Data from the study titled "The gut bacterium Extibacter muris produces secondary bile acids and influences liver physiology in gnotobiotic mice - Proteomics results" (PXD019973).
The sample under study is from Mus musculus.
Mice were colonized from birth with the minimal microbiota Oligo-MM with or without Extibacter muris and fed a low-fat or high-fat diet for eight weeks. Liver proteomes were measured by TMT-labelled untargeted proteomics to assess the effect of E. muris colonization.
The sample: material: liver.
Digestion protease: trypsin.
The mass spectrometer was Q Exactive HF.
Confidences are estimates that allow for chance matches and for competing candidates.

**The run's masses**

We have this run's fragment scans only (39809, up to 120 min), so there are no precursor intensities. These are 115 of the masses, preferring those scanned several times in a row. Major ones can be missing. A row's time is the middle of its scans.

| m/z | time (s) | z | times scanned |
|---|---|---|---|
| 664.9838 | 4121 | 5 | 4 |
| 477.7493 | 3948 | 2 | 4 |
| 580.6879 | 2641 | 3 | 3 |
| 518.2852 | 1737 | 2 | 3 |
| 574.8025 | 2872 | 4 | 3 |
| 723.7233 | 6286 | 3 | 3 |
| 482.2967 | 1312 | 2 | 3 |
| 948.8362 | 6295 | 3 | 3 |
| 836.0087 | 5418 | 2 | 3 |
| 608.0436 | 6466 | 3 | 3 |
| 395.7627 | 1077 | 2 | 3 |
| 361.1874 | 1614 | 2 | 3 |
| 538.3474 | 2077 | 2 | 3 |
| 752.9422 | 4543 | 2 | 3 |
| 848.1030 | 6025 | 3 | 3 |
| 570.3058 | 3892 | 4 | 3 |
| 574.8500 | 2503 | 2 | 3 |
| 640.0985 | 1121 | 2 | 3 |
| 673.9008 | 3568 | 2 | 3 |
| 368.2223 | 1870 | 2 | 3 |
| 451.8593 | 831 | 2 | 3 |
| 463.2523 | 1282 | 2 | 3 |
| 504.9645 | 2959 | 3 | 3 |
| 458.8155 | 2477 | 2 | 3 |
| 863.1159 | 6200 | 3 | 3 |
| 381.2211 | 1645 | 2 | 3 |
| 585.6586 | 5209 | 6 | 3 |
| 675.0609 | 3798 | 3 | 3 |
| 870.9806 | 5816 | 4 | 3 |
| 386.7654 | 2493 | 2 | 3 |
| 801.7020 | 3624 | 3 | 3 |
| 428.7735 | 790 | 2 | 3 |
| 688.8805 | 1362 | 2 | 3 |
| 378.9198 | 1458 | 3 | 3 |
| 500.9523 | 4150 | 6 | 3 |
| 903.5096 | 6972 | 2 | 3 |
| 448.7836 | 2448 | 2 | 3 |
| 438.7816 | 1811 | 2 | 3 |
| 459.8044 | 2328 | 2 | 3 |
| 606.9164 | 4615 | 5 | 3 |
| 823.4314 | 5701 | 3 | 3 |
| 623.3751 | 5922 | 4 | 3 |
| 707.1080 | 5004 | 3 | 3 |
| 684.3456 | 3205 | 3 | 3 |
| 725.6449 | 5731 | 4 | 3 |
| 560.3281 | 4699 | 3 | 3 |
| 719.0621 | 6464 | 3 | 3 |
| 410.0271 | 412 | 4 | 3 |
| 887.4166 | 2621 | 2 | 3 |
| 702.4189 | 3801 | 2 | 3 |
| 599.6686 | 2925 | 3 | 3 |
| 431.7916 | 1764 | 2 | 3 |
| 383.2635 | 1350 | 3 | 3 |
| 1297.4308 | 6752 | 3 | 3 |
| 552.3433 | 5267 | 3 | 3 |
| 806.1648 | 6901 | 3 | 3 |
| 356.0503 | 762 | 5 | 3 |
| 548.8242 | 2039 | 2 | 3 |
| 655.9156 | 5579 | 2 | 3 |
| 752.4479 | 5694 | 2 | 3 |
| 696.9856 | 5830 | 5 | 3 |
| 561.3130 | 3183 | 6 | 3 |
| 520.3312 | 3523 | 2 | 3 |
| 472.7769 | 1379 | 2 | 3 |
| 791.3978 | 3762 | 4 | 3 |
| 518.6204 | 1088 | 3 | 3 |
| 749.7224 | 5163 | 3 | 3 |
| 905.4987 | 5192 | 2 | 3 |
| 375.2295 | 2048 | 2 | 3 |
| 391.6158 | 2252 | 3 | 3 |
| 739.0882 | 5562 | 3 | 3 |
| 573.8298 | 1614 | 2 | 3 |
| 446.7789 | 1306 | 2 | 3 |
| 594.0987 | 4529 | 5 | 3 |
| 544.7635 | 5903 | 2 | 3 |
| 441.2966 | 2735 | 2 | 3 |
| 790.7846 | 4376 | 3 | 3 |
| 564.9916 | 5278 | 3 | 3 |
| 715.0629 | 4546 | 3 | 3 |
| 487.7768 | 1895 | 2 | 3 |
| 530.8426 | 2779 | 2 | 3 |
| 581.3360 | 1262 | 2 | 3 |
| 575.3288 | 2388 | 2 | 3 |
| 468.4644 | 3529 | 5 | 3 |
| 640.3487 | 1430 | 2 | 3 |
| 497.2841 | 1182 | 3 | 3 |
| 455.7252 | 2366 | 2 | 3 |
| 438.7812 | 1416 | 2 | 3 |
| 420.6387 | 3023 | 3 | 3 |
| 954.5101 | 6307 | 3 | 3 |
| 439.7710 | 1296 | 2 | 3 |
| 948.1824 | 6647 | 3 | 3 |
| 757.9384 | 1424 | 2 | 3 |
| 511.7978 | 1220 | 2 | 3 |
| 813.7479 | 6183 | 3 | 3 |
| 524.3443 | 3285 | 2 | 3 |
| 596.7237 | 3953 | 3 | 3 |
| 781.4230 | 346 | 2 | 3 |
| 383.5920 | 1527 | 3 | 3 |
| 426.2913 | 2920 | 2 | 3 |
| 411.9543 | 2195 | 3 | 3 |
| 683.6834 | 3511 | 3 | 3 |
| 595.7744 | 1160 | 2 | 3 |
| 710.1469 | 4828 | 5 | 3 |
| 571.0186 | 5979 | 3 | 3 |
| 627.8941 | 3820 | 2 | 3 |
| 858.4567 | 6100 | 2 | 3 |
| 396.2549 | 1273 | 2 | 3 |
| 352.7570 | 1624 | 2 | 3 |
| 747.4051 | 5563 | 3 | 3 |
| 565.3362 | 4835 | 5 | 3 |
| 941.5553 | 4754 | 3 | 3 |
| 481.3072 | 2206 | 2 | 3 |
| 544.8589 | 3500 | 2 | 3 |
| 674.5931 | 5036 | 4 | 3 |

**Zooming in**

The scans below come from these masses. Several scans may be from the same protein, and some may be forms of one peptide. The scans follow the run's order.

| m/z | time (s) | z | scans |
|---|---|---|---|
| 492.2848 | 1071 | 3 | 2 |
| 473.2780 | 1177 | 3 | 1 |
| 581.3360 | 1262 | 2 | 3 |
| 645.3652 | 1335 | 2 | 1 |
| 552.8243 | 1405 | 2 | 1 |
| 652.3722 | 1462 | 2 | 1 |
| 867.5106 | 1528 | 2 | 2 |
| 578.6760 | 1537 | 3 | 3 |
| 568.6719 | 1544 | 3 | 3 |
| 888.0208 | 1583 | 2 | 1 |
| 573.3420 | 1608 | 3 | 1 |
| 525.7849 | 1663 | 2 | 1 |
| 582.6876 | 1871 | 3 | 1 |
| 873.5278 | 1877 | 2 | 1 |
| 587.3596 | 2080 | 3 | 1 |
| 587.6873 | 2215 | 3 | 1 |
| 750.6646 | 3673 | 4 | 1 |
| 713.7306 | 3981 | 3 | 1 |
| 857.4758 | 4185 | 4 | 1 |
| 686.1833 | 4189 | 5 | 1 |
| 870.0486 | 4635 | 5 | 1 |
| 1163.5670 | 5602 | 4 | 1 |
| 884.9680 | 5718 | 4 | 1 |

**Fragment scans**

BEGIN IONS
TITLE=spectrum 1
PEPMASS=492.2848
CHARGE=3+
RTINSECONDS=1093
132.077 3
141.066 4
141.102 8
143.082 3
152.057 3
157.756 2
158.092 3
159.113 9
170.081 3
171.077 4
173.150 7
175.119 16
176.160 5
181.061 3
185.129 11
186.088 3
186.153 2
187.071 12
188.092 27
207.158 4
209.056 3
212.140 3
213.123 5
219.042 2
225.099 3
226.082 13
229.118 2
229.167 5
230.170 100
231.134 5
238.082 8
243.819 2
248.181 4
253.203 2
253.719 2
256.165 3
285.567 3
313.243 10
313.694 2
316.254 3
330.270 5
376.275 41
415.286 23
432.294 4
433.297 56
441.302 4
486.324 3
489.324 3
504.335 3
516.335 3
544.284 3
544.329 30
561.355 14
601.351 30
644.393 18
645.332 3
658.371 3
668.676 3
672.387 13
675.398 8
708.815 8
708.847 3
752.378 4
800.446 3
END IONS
Candidate: K[+229.1629]GEGAQNQGK[+229.1629] (firm, 98%)
Source protein: Ribosome-binding protein 1 (Rrbp1, Q99PL5)
Marked peaks: y1 at 376.275, y2 at 433.297, y3 at 561.355, y4 at 675.398, b2 at 415.286, b3 at 544.329, b4 at 601.351, b5 at 672.387, b6 at 800.446, y4-17 at 658.371, a1 at 330.270, a3 at 516.335, a5 at 644.393, intact tag at 230.170

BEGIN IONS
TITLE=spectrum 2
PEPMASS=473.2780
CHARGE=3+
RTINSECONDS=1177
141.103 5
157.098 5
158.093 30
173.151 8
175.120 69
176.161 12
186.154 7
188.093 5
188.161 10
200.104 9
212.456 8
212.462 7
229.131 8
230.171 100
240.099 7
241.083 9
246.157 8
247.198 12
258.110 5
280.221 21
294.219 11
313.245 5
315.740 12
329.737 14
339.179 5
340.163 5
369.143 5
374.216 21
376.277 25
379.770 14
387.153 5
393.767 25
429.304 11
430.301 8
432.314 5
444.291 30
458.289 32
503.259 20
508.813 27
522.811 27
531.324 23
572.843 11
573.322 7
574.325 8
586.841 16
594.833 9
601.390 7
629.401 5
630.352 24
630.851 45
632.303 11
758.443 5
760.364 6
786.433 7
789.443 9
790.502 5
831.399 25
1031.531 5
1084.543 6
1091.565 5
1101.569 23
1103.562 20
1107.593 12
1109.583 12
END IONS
Candidate: [+229.1629]-K[+229.1629]AQEEQAR (firm, 99%)
Source protein: DDRGK domain-containing protein 1 (Ddrgk1, Q80WW9)
Marked peaks: y1 at 175.120, y2 at 246.157, y3 at 374.216, y4 at 503.259, y5 at 632.303, y6 at 760.364, y7 at 831.399, b1(2+) at 294.219, b2(2+) at 329.737, b3(2+) at 393.767, b4(2+) at 458.289, b5(2+) at 522.811, b6(2+) at 586.841, y1-17 at 158.093, y2-17 at 229.131, internal QEE-18 at 369.143, internal QEE at 387.153, intact tag at 230.171

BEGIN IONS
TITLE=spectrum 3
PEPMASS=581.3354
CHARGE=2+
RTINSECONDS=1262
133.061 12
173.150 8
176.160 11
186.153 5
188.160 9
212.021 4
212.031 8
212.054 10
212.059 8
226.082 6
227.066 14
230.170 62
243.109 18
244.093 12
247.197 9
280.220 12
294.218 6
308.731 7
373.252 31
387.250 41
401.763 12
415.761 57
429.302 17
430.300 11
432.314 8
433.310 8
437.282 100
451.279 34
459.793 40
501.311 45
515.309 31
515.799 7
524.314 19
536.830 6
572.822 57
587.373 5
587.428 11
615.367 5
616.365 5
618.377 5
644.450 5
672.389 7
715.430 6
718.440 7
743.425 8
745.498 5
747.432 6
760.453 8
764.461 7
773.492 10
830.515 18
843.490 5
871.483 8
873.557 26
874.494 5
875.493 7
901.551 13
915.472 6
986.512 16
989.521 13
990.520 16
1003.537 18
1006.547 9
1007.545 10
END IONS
Candidate: [+229.1629]-K[+229.1629]GEGAQN (firm, 98%)
Source protein: Ribosome-binding protein 1 (Rrbp1, Q99PL5)
Marked peaks: y1 at 133.061, b1 at 587.428, b2 at 644.450, b3 at 773.492, b4 at 830.515, b4(2+) at 415.761, b5 at 901.551, b5(2+) at 451.279, b6(2+) at 515.309, y2-18 at 243.109, y2-17 at 244.093, a3 at 745.498, a5 at 873.557, p-17(2+) at 572.822, intact tag at 230.170

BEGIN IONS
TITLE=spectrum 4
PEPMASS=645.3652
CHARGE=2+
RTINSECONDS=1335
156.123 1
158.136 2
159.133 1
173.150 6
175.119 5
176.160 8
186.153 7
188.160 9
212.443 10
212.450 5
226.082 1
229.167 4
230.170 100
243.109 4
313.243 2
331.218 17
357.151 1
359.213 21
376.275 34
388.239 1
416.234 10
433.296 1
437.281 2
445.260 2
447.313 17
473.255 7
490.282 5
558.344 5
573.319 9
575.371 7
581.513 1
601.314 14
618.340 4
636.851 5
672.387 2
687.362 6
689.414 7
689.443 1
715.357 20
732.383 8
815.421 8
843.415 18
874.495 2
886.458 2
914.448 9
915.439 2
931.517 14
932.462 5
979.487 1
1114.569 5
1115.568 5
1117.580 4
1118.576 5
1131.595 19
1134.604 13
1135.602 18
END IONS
Candidate: [+229.1629]-EGGQNQAK[+229.1629] (firm, 99%)
Source protein: Ribosome-binding protein 1 (Rrbp1, Q99PL5)
Marked peaks: y1 at 376.275, y2 at 447.313, y3 at 575.371, y4 at 689.414, y6 at 874.495, y7 at 931.517, b1 at 359.213, b2 at 416.234, b3 at 473.255, b4 at 601.314, b5 at 715.357, b6 at 843.415, b7 at 914.448, y3-17 at 558.344, y4-17 at 672.387, a1 at 331.218, a2 at 388.239, a3 at 445.260, a4 at 573.319, a5 at 687.362, a6 at 815.421, a7 at 886.458, p-17(2+) at 636.851, internal QN at 243.109, internal GGQN at 357.151, intact tag at 230.170

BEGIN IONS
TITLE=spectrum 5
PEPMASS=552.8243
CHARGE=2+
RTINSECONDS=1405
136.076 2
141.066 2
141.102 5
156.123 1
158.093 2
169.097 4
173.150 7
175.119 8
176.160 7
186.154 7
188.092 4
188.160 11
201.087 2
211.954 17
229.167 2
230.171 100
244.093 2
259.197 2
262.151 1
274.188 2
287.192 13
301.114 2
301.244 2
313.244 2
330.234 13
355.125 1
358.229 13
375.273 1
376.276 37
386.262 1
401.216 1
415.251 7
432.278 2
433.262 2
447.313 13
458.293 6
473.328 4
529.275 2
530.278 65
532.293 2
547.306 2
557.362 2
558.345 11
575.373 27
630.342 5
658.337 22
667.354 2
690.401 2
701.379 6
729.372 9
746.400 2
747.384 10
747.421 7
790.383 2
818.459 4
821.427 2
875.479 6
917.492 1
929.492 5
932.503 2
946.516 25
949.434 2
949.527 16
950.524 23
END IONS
Candidate: [+229.1629]-GAGDQAK[+229.1629] (firm, 99%)
Source protein: Mitochondrial antiviral-signaling protein (Mavs, Q8VCF0)
Marked peaks: y1 at 376.276, y2 at 447.313, y3 at 575.373, y4 at 690.401, y5 at 747.421, y6 at 818.459, b1 at 287.192, b2 at 358.229, b3 at 415.251, b4 at 530.278, b5 at 658.337, b6 at 729.372, y3-18 at 557.362, y3-17 at 558.345, y6-17(2+) at 401.216, a1 at 259.197, a2 at 330.234, a5 at 630.342, a6 at 701.379, internal DQ at 244.093, internal GDQ at 301.114, intact tag at 230.171

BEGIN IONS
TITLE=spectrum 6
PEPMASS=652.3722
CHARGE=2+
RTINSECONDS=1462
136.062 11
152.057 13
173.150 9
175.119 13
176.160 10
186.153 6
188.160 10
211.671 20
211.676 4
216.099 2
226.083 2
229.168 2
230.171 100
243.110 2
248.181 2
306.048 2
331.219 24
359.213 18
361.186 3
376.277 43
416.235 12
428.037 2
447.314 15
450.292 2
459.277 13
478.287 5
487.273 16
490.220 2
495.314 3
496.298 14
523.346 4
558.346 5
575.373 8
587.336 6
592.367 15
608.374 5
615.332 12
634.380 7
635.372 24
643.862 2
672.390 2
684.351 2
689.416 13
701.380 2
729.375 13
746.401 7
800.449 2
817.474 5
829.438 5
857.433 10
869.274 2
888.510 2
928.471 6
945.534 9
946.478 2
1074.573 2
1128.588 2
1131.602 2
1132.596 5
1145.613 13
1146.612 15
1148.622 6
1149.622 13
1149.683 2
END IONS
Candidate: [+229.1629]-EGAQNQAK[+229.1629] (firm, 99%)
Source protein: Ribosome-binding protein 1 (Rrbp1, Q99PL5)
Marked peaks: y1 at 376.277, y2 at 447.314, y3 at 575.373, y4 at 689.416, y5 at 817.474, y6 at 888.510, y7 at 945.534, b1 at 359.213, b2 at 416.235, b3 at 487.273, b4 at 615.332, b5 at 729.375, b6 at 857.433, b7 at 928.471, y3-17 at 558.346, y4-17 at 672.390, y5-17 at 800.449, a1 at 331.219, a3 at 459.277, a4 at 587.336, a5 at 701.380, a6 at 829.438, p-17(2+) at 643.862, intact tag at 230.171

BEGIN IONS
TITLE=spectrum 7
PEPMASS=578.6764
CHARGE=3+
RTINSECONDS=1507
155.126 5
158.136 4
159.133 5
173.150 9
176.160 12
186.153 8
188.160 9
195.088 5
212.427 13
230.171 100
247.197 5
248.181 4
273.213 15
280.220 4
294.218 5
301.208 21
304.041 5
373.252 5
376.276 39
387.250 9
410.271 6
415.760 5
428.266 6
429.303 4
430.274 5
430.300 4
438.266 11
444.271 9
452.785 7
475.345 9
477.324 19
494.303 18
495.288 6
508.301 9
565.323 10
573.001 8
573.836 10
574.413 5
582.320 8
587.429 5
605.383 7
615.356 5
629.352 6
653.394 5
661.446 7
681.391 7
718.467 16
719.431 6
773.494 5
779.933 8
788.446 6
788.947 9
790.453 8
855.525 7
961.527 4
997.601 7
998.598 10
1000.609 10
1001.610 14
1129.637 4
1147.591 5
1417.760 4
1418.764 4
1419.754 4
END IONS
Candidate: [+229.1629]-K[+229.1629]GEGGQNQTK[+229.1629] (firm, 99%)
Source protein: Ribosome-binding protein 1 (Rrbp1, Q99PL5)
Marked peaks: y1 at 376.276, y2 at 477.324, y3 at 605.383, y4 at 719.431, y7 at 961.527, y9 at 1147.591, b1 at 587.429, b1(2+) at 294.218, b3 at 773.494, b3(2+) at 387.250, b4(2+) at 415.760, b5(2+) at 444.271, b6(2+) at 508.301, b7 at 1129.637, b7(2+) at 565.323, b8(2+) at 629.352, p-17(3+) at 573.001, intact tag at 230.171
Probably co-isolated: [+229.1629]-AHGSVVK[+229.1629] (2+), giving b2 at 438.266, y2 at 475.345, b3 at 495.288, y3 at 574.413, b4 at 582.320, y4 at 661.446, b5 at 681.391, y5 at 718.467, y6 at 855.525

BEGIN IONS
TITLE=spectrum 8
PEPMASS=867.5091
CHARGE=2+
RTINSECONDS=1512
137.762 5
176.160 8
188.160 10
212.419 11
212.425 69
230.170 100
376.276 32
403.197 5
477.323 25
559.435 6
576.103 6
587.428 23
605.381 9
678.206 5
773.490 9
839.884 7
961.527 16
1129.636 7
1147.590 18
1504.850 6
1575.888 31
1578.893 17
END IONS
Same neutral mass as scan 7, in a different charge state and at about the same time. Recurring here: scan 7's b1, b3, b7, y1, y2, y3, y7 and y9.
Candidate: [+229.1629]-K[+229.1629]GEGGQNQTK[+229.1629] (firm, 99%)
Source protein: Ribosome-binding protein 1 (Rrbp1, Q99PL5)
Marked peaks: y1 at 376.276, y2 at 477.323, y3 at 605.381, y7 at 961.527, y9 at 1147.590, b1 at 587.428, b3 at 773.490, b7 at 1129.636, a1 at 559.435, intact tag at 230.170

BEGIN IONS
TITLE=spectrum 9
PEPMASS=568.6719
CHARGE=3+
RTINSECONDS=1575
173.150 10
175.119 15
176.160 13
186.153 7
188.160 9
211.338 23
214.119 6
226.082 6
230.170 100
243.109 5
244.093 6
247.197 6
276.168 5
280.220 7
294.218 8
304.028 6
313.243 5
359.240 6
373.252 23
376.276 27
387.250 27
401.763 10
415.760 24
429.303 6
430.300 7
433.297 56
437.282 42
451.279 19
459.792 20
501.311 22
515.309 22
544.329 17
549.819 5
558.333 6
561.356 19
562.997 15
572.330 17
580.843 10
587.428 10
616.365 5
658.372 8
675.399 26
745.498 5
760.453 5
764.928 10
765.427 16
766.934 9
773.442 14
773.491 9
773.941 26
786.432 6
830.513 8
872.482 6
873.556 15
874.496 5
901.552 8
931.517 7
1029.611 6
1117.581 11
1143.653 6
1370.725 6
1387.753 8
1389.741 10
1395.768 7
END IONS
Compared with scan 1, the neutral mass is about 229.16 Da heavier. Shared peaks include scan 1's y1, y2, y3 and y4. Moved by the same mass: that scan's b3 to 773.491, b4 to 830.513, b5 to 901.552, b6 to 1029.611.
Candidate: [+229.1629]-K[+229.1629]GEGAQNQGK[+229.1629] (firm, 99%)
Source protein: Ribosome-binding protein 1 (Rrbp1, Q99PL5)
Marked peaks: y1 at 376.276, y2 at 433.297, y3 at 561.356, y4 at 675.399, y6 at 874.496, y7 at 931.517, y9 at 1117.581, b1 at 587.428, b1(2+) at 294.218, b3 at 773.491, b3(2+) at 387.250, b4 at 830.513, b4(2+) at 415.760, b5 at 901.552, b5(2+) at 451.279, b6 at 1029.611, b6(2+) at 515.309, b7 at 1143.653, b7(2+) at 572.330, y3-17 at 544.329, y4-17 at 658.372, y5-17 at 786.432, a3 at 745.498, a5 at 873.556, p-17(3+) at 562.997, internal GEG-18 at 226.082, internal QN at 243.109, internal GEG at 244.093, intact tag at 230.170

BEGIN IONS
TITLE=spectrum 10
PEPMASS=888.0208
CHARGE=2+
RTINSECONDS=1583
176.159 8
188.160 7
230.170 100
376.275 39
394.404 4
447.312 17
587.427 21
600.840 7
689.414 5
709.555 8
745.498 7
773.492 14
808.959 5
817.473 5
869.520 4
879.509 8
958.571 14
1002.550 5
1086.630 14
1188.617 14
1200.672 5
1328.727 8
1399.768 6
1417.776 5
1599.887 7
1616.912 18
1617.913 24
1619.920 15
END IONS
Candidate: [+229.1629]-K[+229.1629]GEANQNQAK[+229.1629] (firm, 99%)
Source protein: Ribosome-binding protein 1 (Rrbp1, Q99PL5)
Marked peaks: y1 at 376.275, y2 at 447.312, y4 at 689.414, y5 at 817.473, y7 at 1002.550, y9 at 1188.617, b1 at 587.427, b3 at 773.492, b5 at 958.571, b6 at 1086.630, b7 at 1200.672, b7(2+) at 600.840, b8 at 1328.727, b9 at 1399.768, a3 at 745.498, p-17(2+) at 879.509, intact tag at 230.170

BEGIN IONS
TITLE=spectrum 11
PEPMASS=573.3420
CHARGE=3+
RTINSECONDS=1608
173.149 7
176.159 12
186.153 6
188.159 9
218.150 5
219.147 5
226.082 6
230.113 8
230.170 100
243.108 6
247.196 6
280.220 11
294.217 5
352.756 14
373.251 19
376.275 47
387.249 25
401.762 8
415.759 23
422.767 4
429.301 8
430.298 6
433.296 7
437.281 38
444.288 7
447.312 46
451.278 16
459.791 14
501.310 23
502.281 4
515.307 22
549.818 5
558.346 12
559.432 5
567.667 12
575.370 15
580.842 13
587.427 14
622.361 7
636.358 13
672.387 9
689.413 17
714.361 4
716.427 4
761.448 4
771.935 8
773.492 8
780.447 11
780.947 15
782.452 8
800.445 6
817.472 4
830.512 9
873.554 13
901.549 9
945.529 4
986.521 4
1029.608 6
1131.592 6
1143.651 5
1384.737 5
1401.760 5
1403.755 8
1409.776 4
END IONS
Compared with scan 6, this peptide measures about 414.27 Da heavier. Recurring here: that scan's y1, y2, y3, y4, y5 and y7. Shifted by that mass: that scan's b1 to 773.492 (b3 here), b2 to 830.512 (b4 here), b3 to 901.549 (b5 here), b4 to 1029.608 (b6 here), b5 to 1143.651 (b7 here).
Candidate: [+229.1629]-K[+229.1629]GEGAQNQAK[+229.1629] (firm, 99%)
Source protein: Ribosome-binding protein 1 (Rrbp1, Q99PL5)
Marked peaks: y1 at 376.275, y2 at 447.312, y3 at 575.370, y4 at 689.413, y5 at 817.472, y7 at 945.529, y9 at 1131.592, b1 at 587.427, b1(2+) at 294.217, b3 at 773.492, b3(2+) at 387.249, b4 at 830.512, b4(2+) at 415.759, b5 at 901.549, b5(2+) at 451.278, b6 at 1029.608, b6(2+) at 515.307, b7 at 1143.651, b8(2+) at 636.358, y2-18 at 429.301, y3-17 at 558.346, y4-17 at 672.387, y5-17 at 800.445, a1 at 559.432, a5 at 873.554, p-17(3+) at 567.667, internal QN at 243.108, intact tag at 230.170

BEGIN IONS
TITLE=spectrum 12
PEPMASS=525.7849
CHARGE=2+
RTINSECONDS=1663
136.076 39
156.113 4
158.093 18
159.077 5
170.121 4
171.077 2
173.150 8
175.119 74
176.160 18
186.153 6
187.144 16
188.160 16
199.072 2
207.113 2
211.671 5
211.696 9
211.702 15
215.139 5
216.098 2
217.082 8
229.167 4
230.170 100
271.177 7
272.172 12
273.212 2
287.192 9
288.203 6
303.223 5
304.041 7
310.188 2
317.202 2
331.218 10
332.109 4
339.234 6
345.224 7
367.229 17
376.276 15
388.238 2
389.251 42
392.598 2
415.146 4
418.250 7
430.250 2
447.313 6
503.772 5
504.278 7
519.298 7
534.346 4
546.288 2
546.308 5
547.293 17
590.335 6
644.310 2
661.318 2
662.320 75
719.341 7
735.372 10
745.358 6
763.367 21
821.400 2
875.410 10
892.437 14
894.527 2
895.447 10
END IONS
Candidate: [+229.1629]-TSEDTIR (firm, 99%)
Source protein: Ribosome-recycling factor, mitochondrial (Mrrf, Q9D6S7)
Marked peaks: y1 at 175.119, y2 at 288.203, y3 at 389.251, y4 at 504.278, b1 at 331.218, b2 at 418.250, b3 at 547.293, b4 at 662.320, b5 at 763.367, y1-17 at 158.093, y2-17 at 271.177, b4-18 at 644.310, b5-18 at 745.358, a1 at 303.223, a3 at 519.298, a5 at 735.372, internal TI-28 at 187.144, internal SE-18 at 199.072, internal TI at 215.139, internal SE at 217.082, internal SED at 332.109, intact tag at 230.170

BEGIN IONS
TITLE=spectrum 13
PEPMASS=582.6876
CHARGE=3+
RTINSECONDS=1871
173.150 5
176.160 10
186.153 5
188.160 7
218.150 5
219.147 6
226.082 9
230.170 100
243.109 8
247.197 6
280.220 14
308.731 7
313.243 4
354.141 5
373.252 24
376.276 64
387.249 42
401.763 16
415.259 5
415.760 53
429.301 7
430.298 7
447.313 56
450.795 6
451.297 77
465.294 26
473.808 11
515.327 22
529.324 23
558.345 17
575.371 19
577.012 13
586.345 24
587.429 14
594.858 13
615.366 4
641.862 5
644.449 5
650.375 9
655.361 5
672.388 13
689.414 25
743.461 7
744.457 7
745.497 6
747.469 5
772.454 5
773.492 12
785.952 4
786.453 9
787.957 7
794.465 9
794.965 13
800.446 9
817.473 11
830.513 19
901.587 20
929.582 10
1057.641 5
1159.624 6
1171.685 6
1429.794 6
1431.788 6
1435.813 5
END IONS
Candidate: [+229.1629]-K[+229.1629]GEGVQNQAK[+229.1629] (firm, 99%)
Source protein: Ribosome-binding protein 1 (Rrbp1, Q99PL5)
Marked peaks: y1 at 376.276, y2 at 447.313, y3 at 575.371, y4 at 689.414, y5 at 817.473, y9 at 1159.624, b1 at 587.429, b2 at 644.449, b3 at 773.492, b3(2+) at 387.249, b4 at 830.513, b4(2+) at 415.760, b5 at 929.582, b5(2+) at 465.294, b6 at 1057.641, b6(2+) at 529.324, b7 at 1171.685, b7(2+) at 586.345, b8(2+) at 650.375, y2-18 at 429.301, y3-17 at 558.345, y4-17 at 672.388, y5-17 at 800.446, b8-17(2+) at 641.862, a3 at 745.497, a5 at 901.587, p-17(3+) at 577.012, internal QN at 243.109, intact tag at 230.170

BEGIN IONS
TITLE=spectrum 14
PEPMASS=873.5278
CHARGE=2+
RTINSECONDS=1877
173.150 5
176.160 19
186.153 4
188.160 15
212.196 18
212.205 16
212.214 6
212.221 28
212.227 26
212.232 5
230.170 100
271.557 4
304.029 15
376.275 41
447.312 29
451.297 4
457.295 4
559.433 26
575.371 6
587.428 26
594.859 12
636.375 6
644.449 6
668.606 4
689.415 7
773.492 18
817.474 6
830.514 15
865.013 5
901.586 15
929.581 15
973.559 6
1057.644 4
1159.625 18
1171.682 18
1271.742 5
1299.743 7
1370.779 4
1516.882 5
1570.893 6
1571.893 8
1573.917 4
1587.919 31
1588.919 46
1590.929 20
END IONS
Same neutral mass as scan 13, in a different charge state and at about the same time. Shared peaks include scan 13's b6, b7, y1, y2, y3, y4, y5 and y9.
Candidate: [+229.1629]-K[+229.1629]GEGVQNQAK[+229.1629] (firm, 99%)
Source protein: Ribosome-binding protein 1 (Rrbp1, Q99PL5)
Marked peaks: y1 at 376.275, y2 at 447.312, y3 at 575.371, y4 at 689.415, y5 at 817.474, y7 at 973.559, y9 at 1159.625, b1 at 587.428, b2 at 644.449, b3 at 773.492, b4 at 830.514, b5 at 929.581, b6 at 1057.644, b7 at 1171.682, b8 at 1299.743, b9 at 1370.779, a1 at 559.433, a5 at 901.586, a8 at 1271.742, p-17(2+) at 865.013, intact tag at 230.170

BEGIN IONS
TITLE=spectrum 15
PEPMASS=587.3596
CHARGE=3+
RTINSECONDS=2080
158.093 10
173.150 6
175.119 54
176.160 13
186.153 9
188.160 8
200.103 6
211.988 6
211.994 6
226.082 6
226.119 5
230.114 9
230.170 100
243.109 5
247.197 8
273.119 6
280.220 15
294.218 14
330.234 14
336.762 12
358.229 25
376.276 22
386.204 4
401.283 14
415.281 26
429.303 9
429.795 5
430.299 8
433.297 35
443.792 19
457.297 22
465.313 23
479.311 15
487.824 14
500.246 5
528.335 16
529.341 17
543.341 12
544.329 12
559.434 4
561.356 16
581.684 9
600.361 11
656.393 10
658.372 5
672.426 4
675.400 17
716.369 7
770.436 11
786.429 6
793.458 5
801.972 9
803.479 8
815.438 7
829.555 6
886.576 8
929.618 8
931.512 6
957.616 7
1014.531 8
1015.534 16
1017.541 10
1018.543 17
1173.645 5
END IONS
Candidate: [+229.1629]-K[+229.1629]IEGAQNQGK[+229.1629] (firm, 99%)
Source protein: Ribosome-binding protein 1 (Rrbp1, Q99PL5)
Marked peaks: y1 at 376.276, y2 at 433.297, y3 at 561.356, y4 at 675.400, y7 at 931.512, y9 at 1173.645, b1(2+) at 294.218, b3 at 829.555, b3(2+) at 415.281, b4 at 886.576, b4(2+) at 443.792, b5 at 957.616, b5(2+) at 479.311, b6(2+) at 543.341, b7(2+) at 600.361, y3-17 at 544.329, y4-17 at 658.372, y5-17 at 786.429, a1 at 559.434, a5 at 929.618, p-17(3+) at 581.684, intact tag at 230.170
Probably co-isolated: [+229.1629]-QVAQNLDR (2+), giving y1 at 175.119, b2 at 457.297, b3 at 528.335, b4 at 656.393, y6 at 716.369, b5 at 770.436, y7 at 815.438

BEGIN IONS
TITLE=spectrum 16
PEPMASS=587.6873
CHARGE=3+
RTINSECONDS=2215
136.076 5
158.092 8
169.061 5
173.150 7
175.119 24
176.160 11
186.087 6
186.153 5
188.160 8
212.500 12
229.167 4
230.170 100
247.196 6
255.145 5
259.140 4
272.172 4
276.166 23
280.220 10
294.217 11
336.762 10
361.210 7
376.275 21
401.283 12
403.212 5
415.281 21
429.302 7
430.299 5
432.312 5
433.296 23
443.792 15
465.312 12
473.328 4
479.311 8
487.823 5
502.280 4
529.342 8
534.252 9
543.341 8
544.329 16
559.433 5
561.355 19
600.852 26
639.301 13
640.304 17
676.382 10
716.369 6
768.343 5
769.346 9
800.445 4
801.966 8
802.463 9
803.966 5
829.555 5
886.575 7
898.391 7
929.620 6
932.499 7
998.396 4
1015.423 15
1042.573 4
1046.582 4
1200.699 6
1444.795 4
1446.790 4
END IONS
Compared with scan 15, this peptide measures about 0.98 Da heavier. Recurring here: scan 15's b3(2+), b4, b4(2+), b5(2+), b6(2+), y1, y2 and y3. Moved by the same mass, divided by the ion's charge: that scan's b7(2+) to 600.852, y4 to 676.382, y7 to 932.499.
Candidate: [+229.1629]-K[+229.1629]IEGAQN[+0.9840]QGK[+229.1629] (firm, 99%)
Source protein: Ribosome-binding protein 1 (Rrbp1, Q99PL5)
Marked peaks: y1 at 376.275, y2 at 433.296, y3 at 561.355, y4 at 676.382, y7 at 932.499, b1(2+) at 294.217, b3 at 829.555, b3(2+) at 415.281, b4 at 886.575, b4(2+) at 443.792, b5(2+) at 479.311, b6(2+) at 543.341, b7 at 1200.699, b7(2+) at 600.852, y3-17 at 544.329, a1 at 559.433, intact tag at 230.170

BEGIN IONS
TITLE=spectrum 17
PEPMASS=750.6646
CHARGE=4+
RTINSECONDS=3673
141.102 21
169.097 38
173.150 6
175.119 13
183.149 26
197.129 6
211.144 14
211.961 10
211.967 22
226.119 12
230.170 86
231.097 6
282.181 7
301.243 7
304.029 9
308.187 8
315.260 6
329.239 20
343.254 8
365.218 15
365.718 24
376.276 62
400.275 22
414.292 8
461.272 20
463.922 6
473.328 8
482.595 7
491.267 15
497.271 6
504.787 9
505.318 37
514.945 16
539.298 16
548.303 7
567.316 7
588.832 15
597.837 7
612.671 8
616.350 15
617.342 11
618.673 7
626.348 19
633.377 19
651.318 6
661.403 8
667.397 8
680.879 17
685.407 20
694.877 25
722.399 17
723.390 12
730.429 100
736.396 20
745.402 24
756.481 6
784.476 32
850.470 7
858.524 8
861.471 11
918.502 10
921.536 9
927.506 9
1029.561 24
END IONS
Candidate: [+229.1629]-VAPTSVHSSVGHTPIATVPAMPQEK[+229.1629] (firm, 99%)
Source protein: Ribosome-binding protein 1 (Rrbp1, Q99PL5)
Marked peaks: y1 at 376.276, y2 at 505.318, y3 at 633.377, y4 at 730.429, y4(2+) at 365.718, y5 at 861.471, y7 at 1029.561, b1 at 329.239, b2 at 400.275, b5 at 685.407, b6 at 784.476, b7 at 921.536, b7(2+) at 461.272, b8(2+) at 504.787, b9(2+) at 548.303, b10(2+) at 597.837, b11(2+) at 626.348, b12(2+) at 694.877, b13(2+) at 745.402, b13(3+) at 497.271, b15(2+) at 850.470, b15(3+) at 567.316, y3-17 at 616.350, y3-18(2+) at 308.187, b5-18 at 667.397, b9-18(2+) at 539.298, b10-18(2+) at 588.832, b11-18(2+) at 617.342, b13-18(2+) at 736.396, b17-18(2+) at 927.506, a1 at 301.243, a6 at 756.481, internal AP-28 at 141.102, internal AP at 169.097, internal PI-28 at 183.149, internal VP at 197.129, internal PI at 211.144, internal PQ at 226.119, internal PIA at 282.181, intact tag at 230.170

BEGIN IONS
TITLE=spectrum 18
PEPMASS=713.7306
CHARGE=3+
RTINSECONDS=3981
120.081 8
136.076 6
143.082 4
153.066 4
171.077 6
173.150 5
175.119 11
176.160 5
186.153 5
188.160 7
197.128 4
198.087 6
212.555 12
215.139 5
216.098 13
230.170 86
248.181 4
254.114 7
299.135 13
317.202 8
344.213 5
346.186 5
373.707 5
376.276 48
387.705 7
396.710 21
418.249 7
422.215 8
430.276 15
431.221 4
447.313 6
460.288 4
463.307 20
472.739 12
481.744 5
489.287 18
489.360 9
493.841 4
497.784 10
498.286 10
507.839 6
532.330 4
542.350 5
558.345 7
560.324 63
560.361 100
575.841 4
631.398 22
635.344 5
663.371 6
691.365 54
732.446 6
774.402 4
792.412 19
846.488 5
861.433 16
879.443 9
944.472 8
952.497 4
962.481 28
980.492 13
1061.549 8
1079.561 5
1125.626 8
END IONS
Candidate: [+229.1629]-STAAMTSTVLTNTAPSK[+229.1629] (firm, 99%)
Source protein: Mitochondrial antiviral-signaling protein (Mavs, Q8VCF0)
Marked peaks: y1 at 376.276, y2 at 463.307, y3 at 560.361, y4 at 631.398, y5 at 732.446, y6 at 846.488, b1 at 317.202, b2 at 418.249, b3 at 489.287, b4 at 560.324, b5 at 691.365, b6 at 792.412, b7 at 879.443, b8 at 980.492, b9 at 1079.561, y3-18 at 542.350, b6-18 at 774.402, b7-18 at 861.433, b8-18 at 962.481, b9-18 at 1061.549, a4 at 532.330, a5 at 663.371, a8 at 952.497, internal AA at 143.082, internal LT-18 at 197.128, internal TN-18 at 198.087, internal LT at 215.139, internal TN at 216.098, intact tag at 230.170

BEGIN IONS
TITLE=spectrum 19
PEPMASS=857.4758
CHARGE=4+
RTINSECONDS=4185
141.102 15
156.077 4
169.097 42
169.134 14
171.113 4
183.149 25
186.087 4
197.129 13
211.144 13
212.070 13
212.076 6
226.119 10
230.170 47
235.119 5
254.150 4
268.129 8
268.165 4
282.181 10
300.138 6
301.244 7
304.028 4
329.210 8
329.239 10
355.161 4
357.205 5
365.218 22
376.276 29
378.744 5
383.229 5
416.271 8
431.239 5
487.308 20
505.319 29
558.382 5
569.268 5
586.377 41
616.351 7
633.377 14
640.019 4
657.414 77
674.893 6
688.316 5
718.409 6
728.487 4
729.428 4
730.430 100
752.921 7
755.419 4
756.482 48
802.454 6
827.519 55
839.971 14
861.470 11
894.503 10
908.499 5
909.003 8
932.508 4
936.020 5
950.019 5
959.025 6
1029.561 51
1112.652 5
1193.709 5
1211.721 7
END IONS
Against scan 17, this peptide measures about 427.24 Da heavier. Recurring here: that scan's b1, y1, y2, y3, y4, y5 and y7. Moved by the same mass, divided by the ion's charge: that scan's b2 to 827.519 (b7 here), b5 to 1112.652 (b10 here), b6 to 1211.721 (b11 here), b7(2+) to 674.893 (b12(2+) here), b8(2+) to 718.409 (b13(2+) here).
Candidate: [+229.1629]-VSAVAVAPTSVHSSVGHTPIATVPAMPQEK[+229.1629] (firm, 99%)
Source protein: Ribosome-binding protein 1 (Rrbp1, Q99PL5)
Marked peaks: y1 at 376.276, y2 at 505.319, y3 at 633.377, y4 at 730.430, y5 at 861.470, y5(2+) at 431.239, y6 at 932.508, y7 at 1029.561, b1 at 329.239, b2 at 416.271, b3 at 487.308, b4 at 586.377, b5 at 657.414, b6 at 756.482, b7 at 827.519, b10 at 1112.652, b11 at 1211.721, b12(2+) at 674.893, b13(2+) at 718.409, b16(2+) at 839.971, b17(2+) at 908.499, b18(2+) at 959.025, y3-17 at 616.351, y4-17(2+) at 357.205, b11-18 at 1193.709, b14-18(2+) at 752.921, b15-18(2+) at 802.454, b18-18(2+) at 950.019, a1 at 301.244, a4 at 558.382, a6 at 728.487, internal AP-28 at 141.102, internal AP at 169.097, internal VP-28 at 169.134, internal AV at 171.113, internal PI-28 at 183.149, internal VP at 197.129, internal PI at 211.144, internal PQ at 226.119, internal VAP at 268.165, internal PIA at 282.181, internal PAM at 300.138, internal PQE at 355.161, internal TPIA at 383.229, intact tag at 230.170, b17(2+) iso1 at 909.003

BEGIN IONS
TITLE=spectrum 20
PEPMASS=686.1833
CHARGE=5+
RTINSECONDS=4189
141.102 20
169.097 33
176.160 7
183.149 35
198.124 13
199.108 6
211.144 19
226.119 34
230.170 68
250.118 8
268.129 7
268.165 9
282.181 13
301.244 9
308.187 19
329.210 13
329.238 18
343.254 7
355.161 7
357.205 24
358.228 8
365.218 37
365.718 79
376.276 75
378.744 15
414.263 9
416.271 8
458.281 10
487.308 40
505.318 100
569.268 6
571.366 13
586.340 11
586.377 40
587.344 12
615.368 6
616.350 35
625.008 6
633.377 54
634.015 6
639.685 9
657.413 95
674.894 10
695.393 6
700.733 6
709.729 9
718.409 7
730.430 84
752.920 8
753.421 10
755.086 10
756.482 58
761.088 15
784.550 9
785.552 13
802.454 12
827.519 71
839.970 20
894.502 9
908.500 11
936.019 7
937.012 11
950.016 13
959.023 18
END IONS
Same neutral mass as scan 19, in a different charge state and at about the same time. Shared peaks include scan 19's b13(2+), b16(2+), b17(2+), b18(2+), y1, y2, y3 and y4.
Candidate: [+229.1629]-VSAVAVAPTSVHSSVGHTPIATVPAMPQEK[+229.1629] (firm, 99%)
Source protein: Ribosome-binding protein 1 (Rrbp1, Q99PL5)
Marked peaks: y1 at 376.276, y2 at 505.318, y3 at 633.377, y4 at 730.430, y4(2+) at 365.718, b1 at 329.238, b2 at 416.271, b3 at 487.308, b4 at 586.377, b5 at 657.413, b6 at 756.482, b7 at 827.519, b12(2+) at 674.894, b13(2+) at 718.409, b16(2+) at 839.970, b17(2+) at 908.500, b18(2+) at 959.023, b18(3+) at 639.685, b20(3+) at 709.729, y3-18 at 615.368, y3-17 at 616.350, y3-18(2+) at 308.187, y4-17(2+) at 357.205, b14-18(2+) at 752.920, b15-18(2+) at 802.454, b18-18(2+) at 950.016, a1 at 301.244, internal AP-28 at 141.102, internal AP at 169.097, internal PI-28 at 183.149, internal PQ-28 at 198.124, internal PT at 199.108, internal PI at 211.144, internal PQ at 226.119, internal VAP at 268.165, internal PIA at 282.181, internal PQE at 355.161, intact tag at 230.170, b14-18(2+) iso1 at 753.421

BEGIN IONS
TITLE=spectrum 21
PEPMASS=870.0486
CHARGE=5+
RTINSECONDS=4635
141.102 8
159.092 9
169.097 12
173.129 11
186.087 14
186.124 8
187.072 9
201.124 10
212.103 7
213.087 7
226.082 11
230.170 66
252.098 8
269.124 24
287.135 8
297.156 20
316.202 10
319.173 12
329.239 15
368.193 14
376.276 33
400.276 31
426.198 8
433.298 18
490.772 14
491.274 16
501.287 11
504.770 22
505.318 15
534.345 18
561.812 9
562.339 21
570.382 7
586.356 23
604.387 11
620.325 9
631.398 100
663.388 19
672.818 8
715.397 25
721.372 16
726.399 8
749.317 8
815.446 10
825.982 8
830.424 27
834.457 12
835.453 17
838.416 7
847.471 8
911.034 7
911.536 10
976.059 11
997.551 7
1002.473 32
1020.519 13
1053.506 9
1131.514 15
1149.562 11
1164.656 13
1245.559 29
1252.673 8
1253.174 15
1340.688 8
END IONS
Candidate: [+229.1629]-VAWEDGDENVGQTVIPAQEEEGIEK[+229.1629]PAEVHPTGK[+229.1629] (good, 90%)
Source protein: DDRGK domain-containing protein 1 (Ddrgk1, Q80WW9)
Marked peaks: y1 at 376.276, y2 at 433.298, y3 at 534.345, y4 at 631.398, y4(2+) at 316.202, y9 at 1164.656, y11(2+) at 825.982, y13(2+) at 911.034, y19(2+) at 1252.673, y19(3+) at 835.453, b1 at 329.239, b2 at 400.276, b3 at 586.356, b4 at 715.397, b5 at 830.424, b7 at 1002.473, b8 at 1131.514, b9 at 1245.559, internal PA-28 at 141.102, internal PA at 169.097, internal TV-28 at 173.129, internal GQ at 186.087, internal EG at 187.072, internal TV at 201.124, internal GQT-18 at 269.124, internal GQT at 287.135, internal PAQ at 297.156, internal PAQE at 426.198, W immonium at 159.092, intact tag at 230.170, y13(2+) iso1 at 911.536, y19(2+) iso1 at 1253.174

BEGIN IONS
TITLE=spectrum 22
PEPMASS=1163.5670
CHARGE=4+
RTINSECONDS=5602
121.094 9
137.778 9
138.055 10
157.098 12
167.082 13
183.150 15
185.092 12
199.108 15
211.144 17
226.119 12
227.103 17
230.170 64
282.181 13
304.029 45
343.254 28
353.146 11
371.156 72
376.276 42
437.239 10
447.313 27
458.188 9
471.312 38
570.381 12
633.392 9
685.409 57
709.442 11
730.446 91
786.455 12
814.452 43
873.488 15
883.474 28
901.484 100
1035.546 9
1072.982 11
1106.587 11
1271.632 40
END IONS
Candidate: [+229.1629]-IQVDESPSADLLGSPEPLATQQPQEEEEHC[+57.0215]ASSMPWAK[+229.1629] selected as M+1 (good, 90%)
Source protein: Mitochondrial antiviral-signaling protein (Mavs, Q8VCF0)
Marked peaks: y1 at 376.276, y2 at 447.313, y3 at 633.392, y4 at 730.446, y7 at 1035.546, y8 at 1106.587, y16(2+) at 1072.982, b1 at 343.254, b2 at 471.312, b3 at 570.381, b4 at 685.409, b5 at 814.452, b6 at 901.484, b10 at 1271.632, b6-18 at 883.474, a5 at 786.455, a6 at 873.488, internal SP-28 at 157.098, internal SP-18 at 167.082, internal PL-28 at 183.150, internal SP at 185.092, internal PE-28 at 199.108, internal PL at 211.144, internal QP at 226.119, internal PE at 227.103, internal PLA at 282.181, internal PSAD at 371.156, internal PEPL at 437.239, intact tag at 230.170

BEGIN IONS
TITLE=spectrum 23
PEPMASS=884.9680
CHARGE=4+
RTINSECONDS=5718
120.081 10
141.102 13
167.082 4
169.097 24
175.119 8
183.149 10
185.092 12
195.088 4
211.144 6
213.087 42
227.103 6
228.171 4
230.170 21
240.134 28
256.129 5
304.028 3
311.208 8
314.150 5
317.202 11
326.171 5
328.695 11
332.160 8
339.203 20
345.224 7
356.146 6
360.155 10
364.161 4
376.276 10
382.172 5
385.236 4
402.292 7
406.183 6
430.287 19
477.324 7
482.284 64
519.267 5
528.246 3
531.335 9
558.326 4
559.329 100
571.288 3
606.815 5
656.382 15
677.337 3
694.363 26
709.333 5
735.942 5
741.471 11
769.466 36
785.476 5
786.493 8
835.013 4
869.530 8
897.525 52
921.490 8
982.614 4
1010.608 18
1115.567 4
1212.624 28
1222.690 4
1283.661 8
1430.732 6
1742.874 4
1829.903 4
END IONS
Candidate: [+229.1629]-SLEPLQLPDFPAAVSGPSAFAPGHNIPDHGLR (firm, 99%)
Source protein: Mitochondrial antiviral-signaling protein (Mavs, Q8VCF0)
Marked peaks: y1 at 175.119, y3 at 345.224, y4 at 482.284, y6 at 694.363, y8 at 921.490, y10 at 1115.567, y11 at 1212.624, y11(2+) at 606.815, y12 at 1283.661, y13 at 1430.732, y17 at 1742.874, y18 at 1829.903, b1 at 317.202, b2 at 430.287, b3 at 559.329, b4 at 656.382, b5 at 769.466, b6 at 897.525, b7 at 1010.608, b9 at 1222.690, y6-17 at 677.337, a2 at 402.292, a3 at 531.335, a5 at 741.471, a6 at 869.530, a7 at 982.614, internal PA-28 at 141.102, internal PS-18 at 167.082, internal PA at 169.097, internal PL-28 at 183.149, internal PS at 185.092, internal GH at 195.088, internal PL at 211.144, internal PD at 213.087, internal EP at 227.103, internal PAA at 240.134, internal PSA at 256.129, internal LPD at 326.171, internal PLQ at 339.203, internal PDF at 360.155, internal PGHN at 406.183, internal PGHNI at 519.267, internal PDFPA at 528.246, internal PSAFAP at 571.288, F immonium at 120.081, intact tag at 230.170

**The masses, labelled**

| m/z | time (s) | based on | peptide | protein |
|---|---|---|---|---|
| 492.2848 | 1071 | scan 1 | K[+229.1629]GEGAQNQGK[+229.1629] | Rrbp1 |
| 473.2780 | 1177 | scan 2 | [+229.1629]-K[+229.1629]AQEEQAR | Ddrgk1 |
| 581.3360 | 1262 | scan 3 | [+229.1629]-K[+229.1629]GEGAQN | Rrbp1 |
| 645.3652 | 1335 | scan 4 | [+229.1629]-EGGQNQAK[+229.1629] | Rrbp1 |
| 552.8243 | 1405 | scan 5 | [+229.1629]-GAGDQAK[+229.1629] | Mavs |
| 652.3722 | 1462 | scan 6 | [+229.1629]-EGAQNQAK[+229.1629] | Rrbp1 |
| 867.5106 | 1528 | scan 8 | [+229.1629]-K[+229.1629]GEGGQNQTK[+229.1629] | Rrbp1 |
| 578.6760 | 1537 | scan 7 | [+229.1629]-K[+229.1629]GEGGQNQTK[+229.1629] | Rrbp1 |
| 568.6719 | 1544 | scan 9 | [+229.1629]-K[+229.1629]GEGAQNQGK[+229.1629] | Rrbp1 |
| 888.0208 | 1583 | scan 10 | [+229.1629]-K[+229.1629]GEANQNQAK[+229.1629] | Rrbp1 |
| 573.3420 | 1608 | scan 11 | [+229.1629]-K[+229.1629]GEGAQNQAK[+229.1629] | Rrbp1 |
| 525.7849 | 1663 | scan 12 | [+229.1629]-TSEDTIR | Mrrf |
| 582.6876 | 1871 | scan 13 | [+229.1629]-K[+229.1629]GEGVQNQAK[+229.1629] | Rrbp1 |
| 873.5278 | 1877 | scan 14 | [+229.1629]-K[+229.1629]GEGVQNQAK[+229.1629] | Rrbp1 |
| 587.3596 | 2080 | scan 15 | [+229.1629]-K[+229.1629]IEGAQNQGK[+229.1629] | Rrbp1 |
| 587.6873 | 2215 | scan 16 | [+229.1629]-K[+229.1629]IEGAQN[+0.9840]QGK[+229.1629] | Rrbp1 |
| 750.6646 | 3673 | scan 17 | [+229.1629]-VAPTSVHSSVGHTPIATVPAMPQEK[+229.1629] | Rrbp1 |
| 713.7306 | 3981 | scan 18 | [+229.1629]-STAAMTSTVLTNTAPSK[+229.1629] | Mavs |
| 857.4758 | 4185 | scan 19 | [+229.1629]-VSAVAVAPTSVHSSVGHTPIATVPAMPQEK[+229.1629] | Rrbp1 |
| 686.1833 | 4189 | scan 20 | [+229.1629]-VSAVAVAPTSVHSSVGHTPIATVPAMPQEK[+229.1629] | Rrbp1 |
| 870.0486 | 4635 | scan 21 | [+229.1629]-VAWEDGDENVGQTVIPAQEEEGIEK[+229.1629]PAEVHPTGK[+229.1629] | Ddrgk1 |
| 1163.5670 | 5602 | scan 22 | [+229.1629]-IQVDESPSADLLGSPEPLATQQPQEEEEHC[+57.0215]ASSMPWAK[+229.1629] selected as M+1 | Mavs |
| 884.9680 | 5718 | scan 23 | [+229.1629]-SLEPLQLPDFPAAVSGPSAFAPGHNIPDHGLR | Mavs |

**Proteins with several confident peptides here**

- Scans 1, 3, 4, 6, 7, 8, 9, 10, 11, 13, 14, 15, 16, 17, 19 and 20: 11 peptides of Ribosome-binding protein 1 (Rrbp1, Q99PL5). These scans cover residues 102-131, 210-229, 262-269, 370-379, 391-410 and 431-440 of its 1605 residues.
- Scans 2 and 21: 2 peptides of DDRGK domain-containing protein 1 (Ddrgk1, Q80WW9). These scans cover residues 84-117 and 177-184 of its 315 residues.
- Scans 5, 18, 22 and 23: 4 peptides of Mitochondrial antiviral-signaling protein (Mavs, Q8VCF0). These scans cover residues 104-135, 264-270, 309-325 and 441-478 of its 503 residues.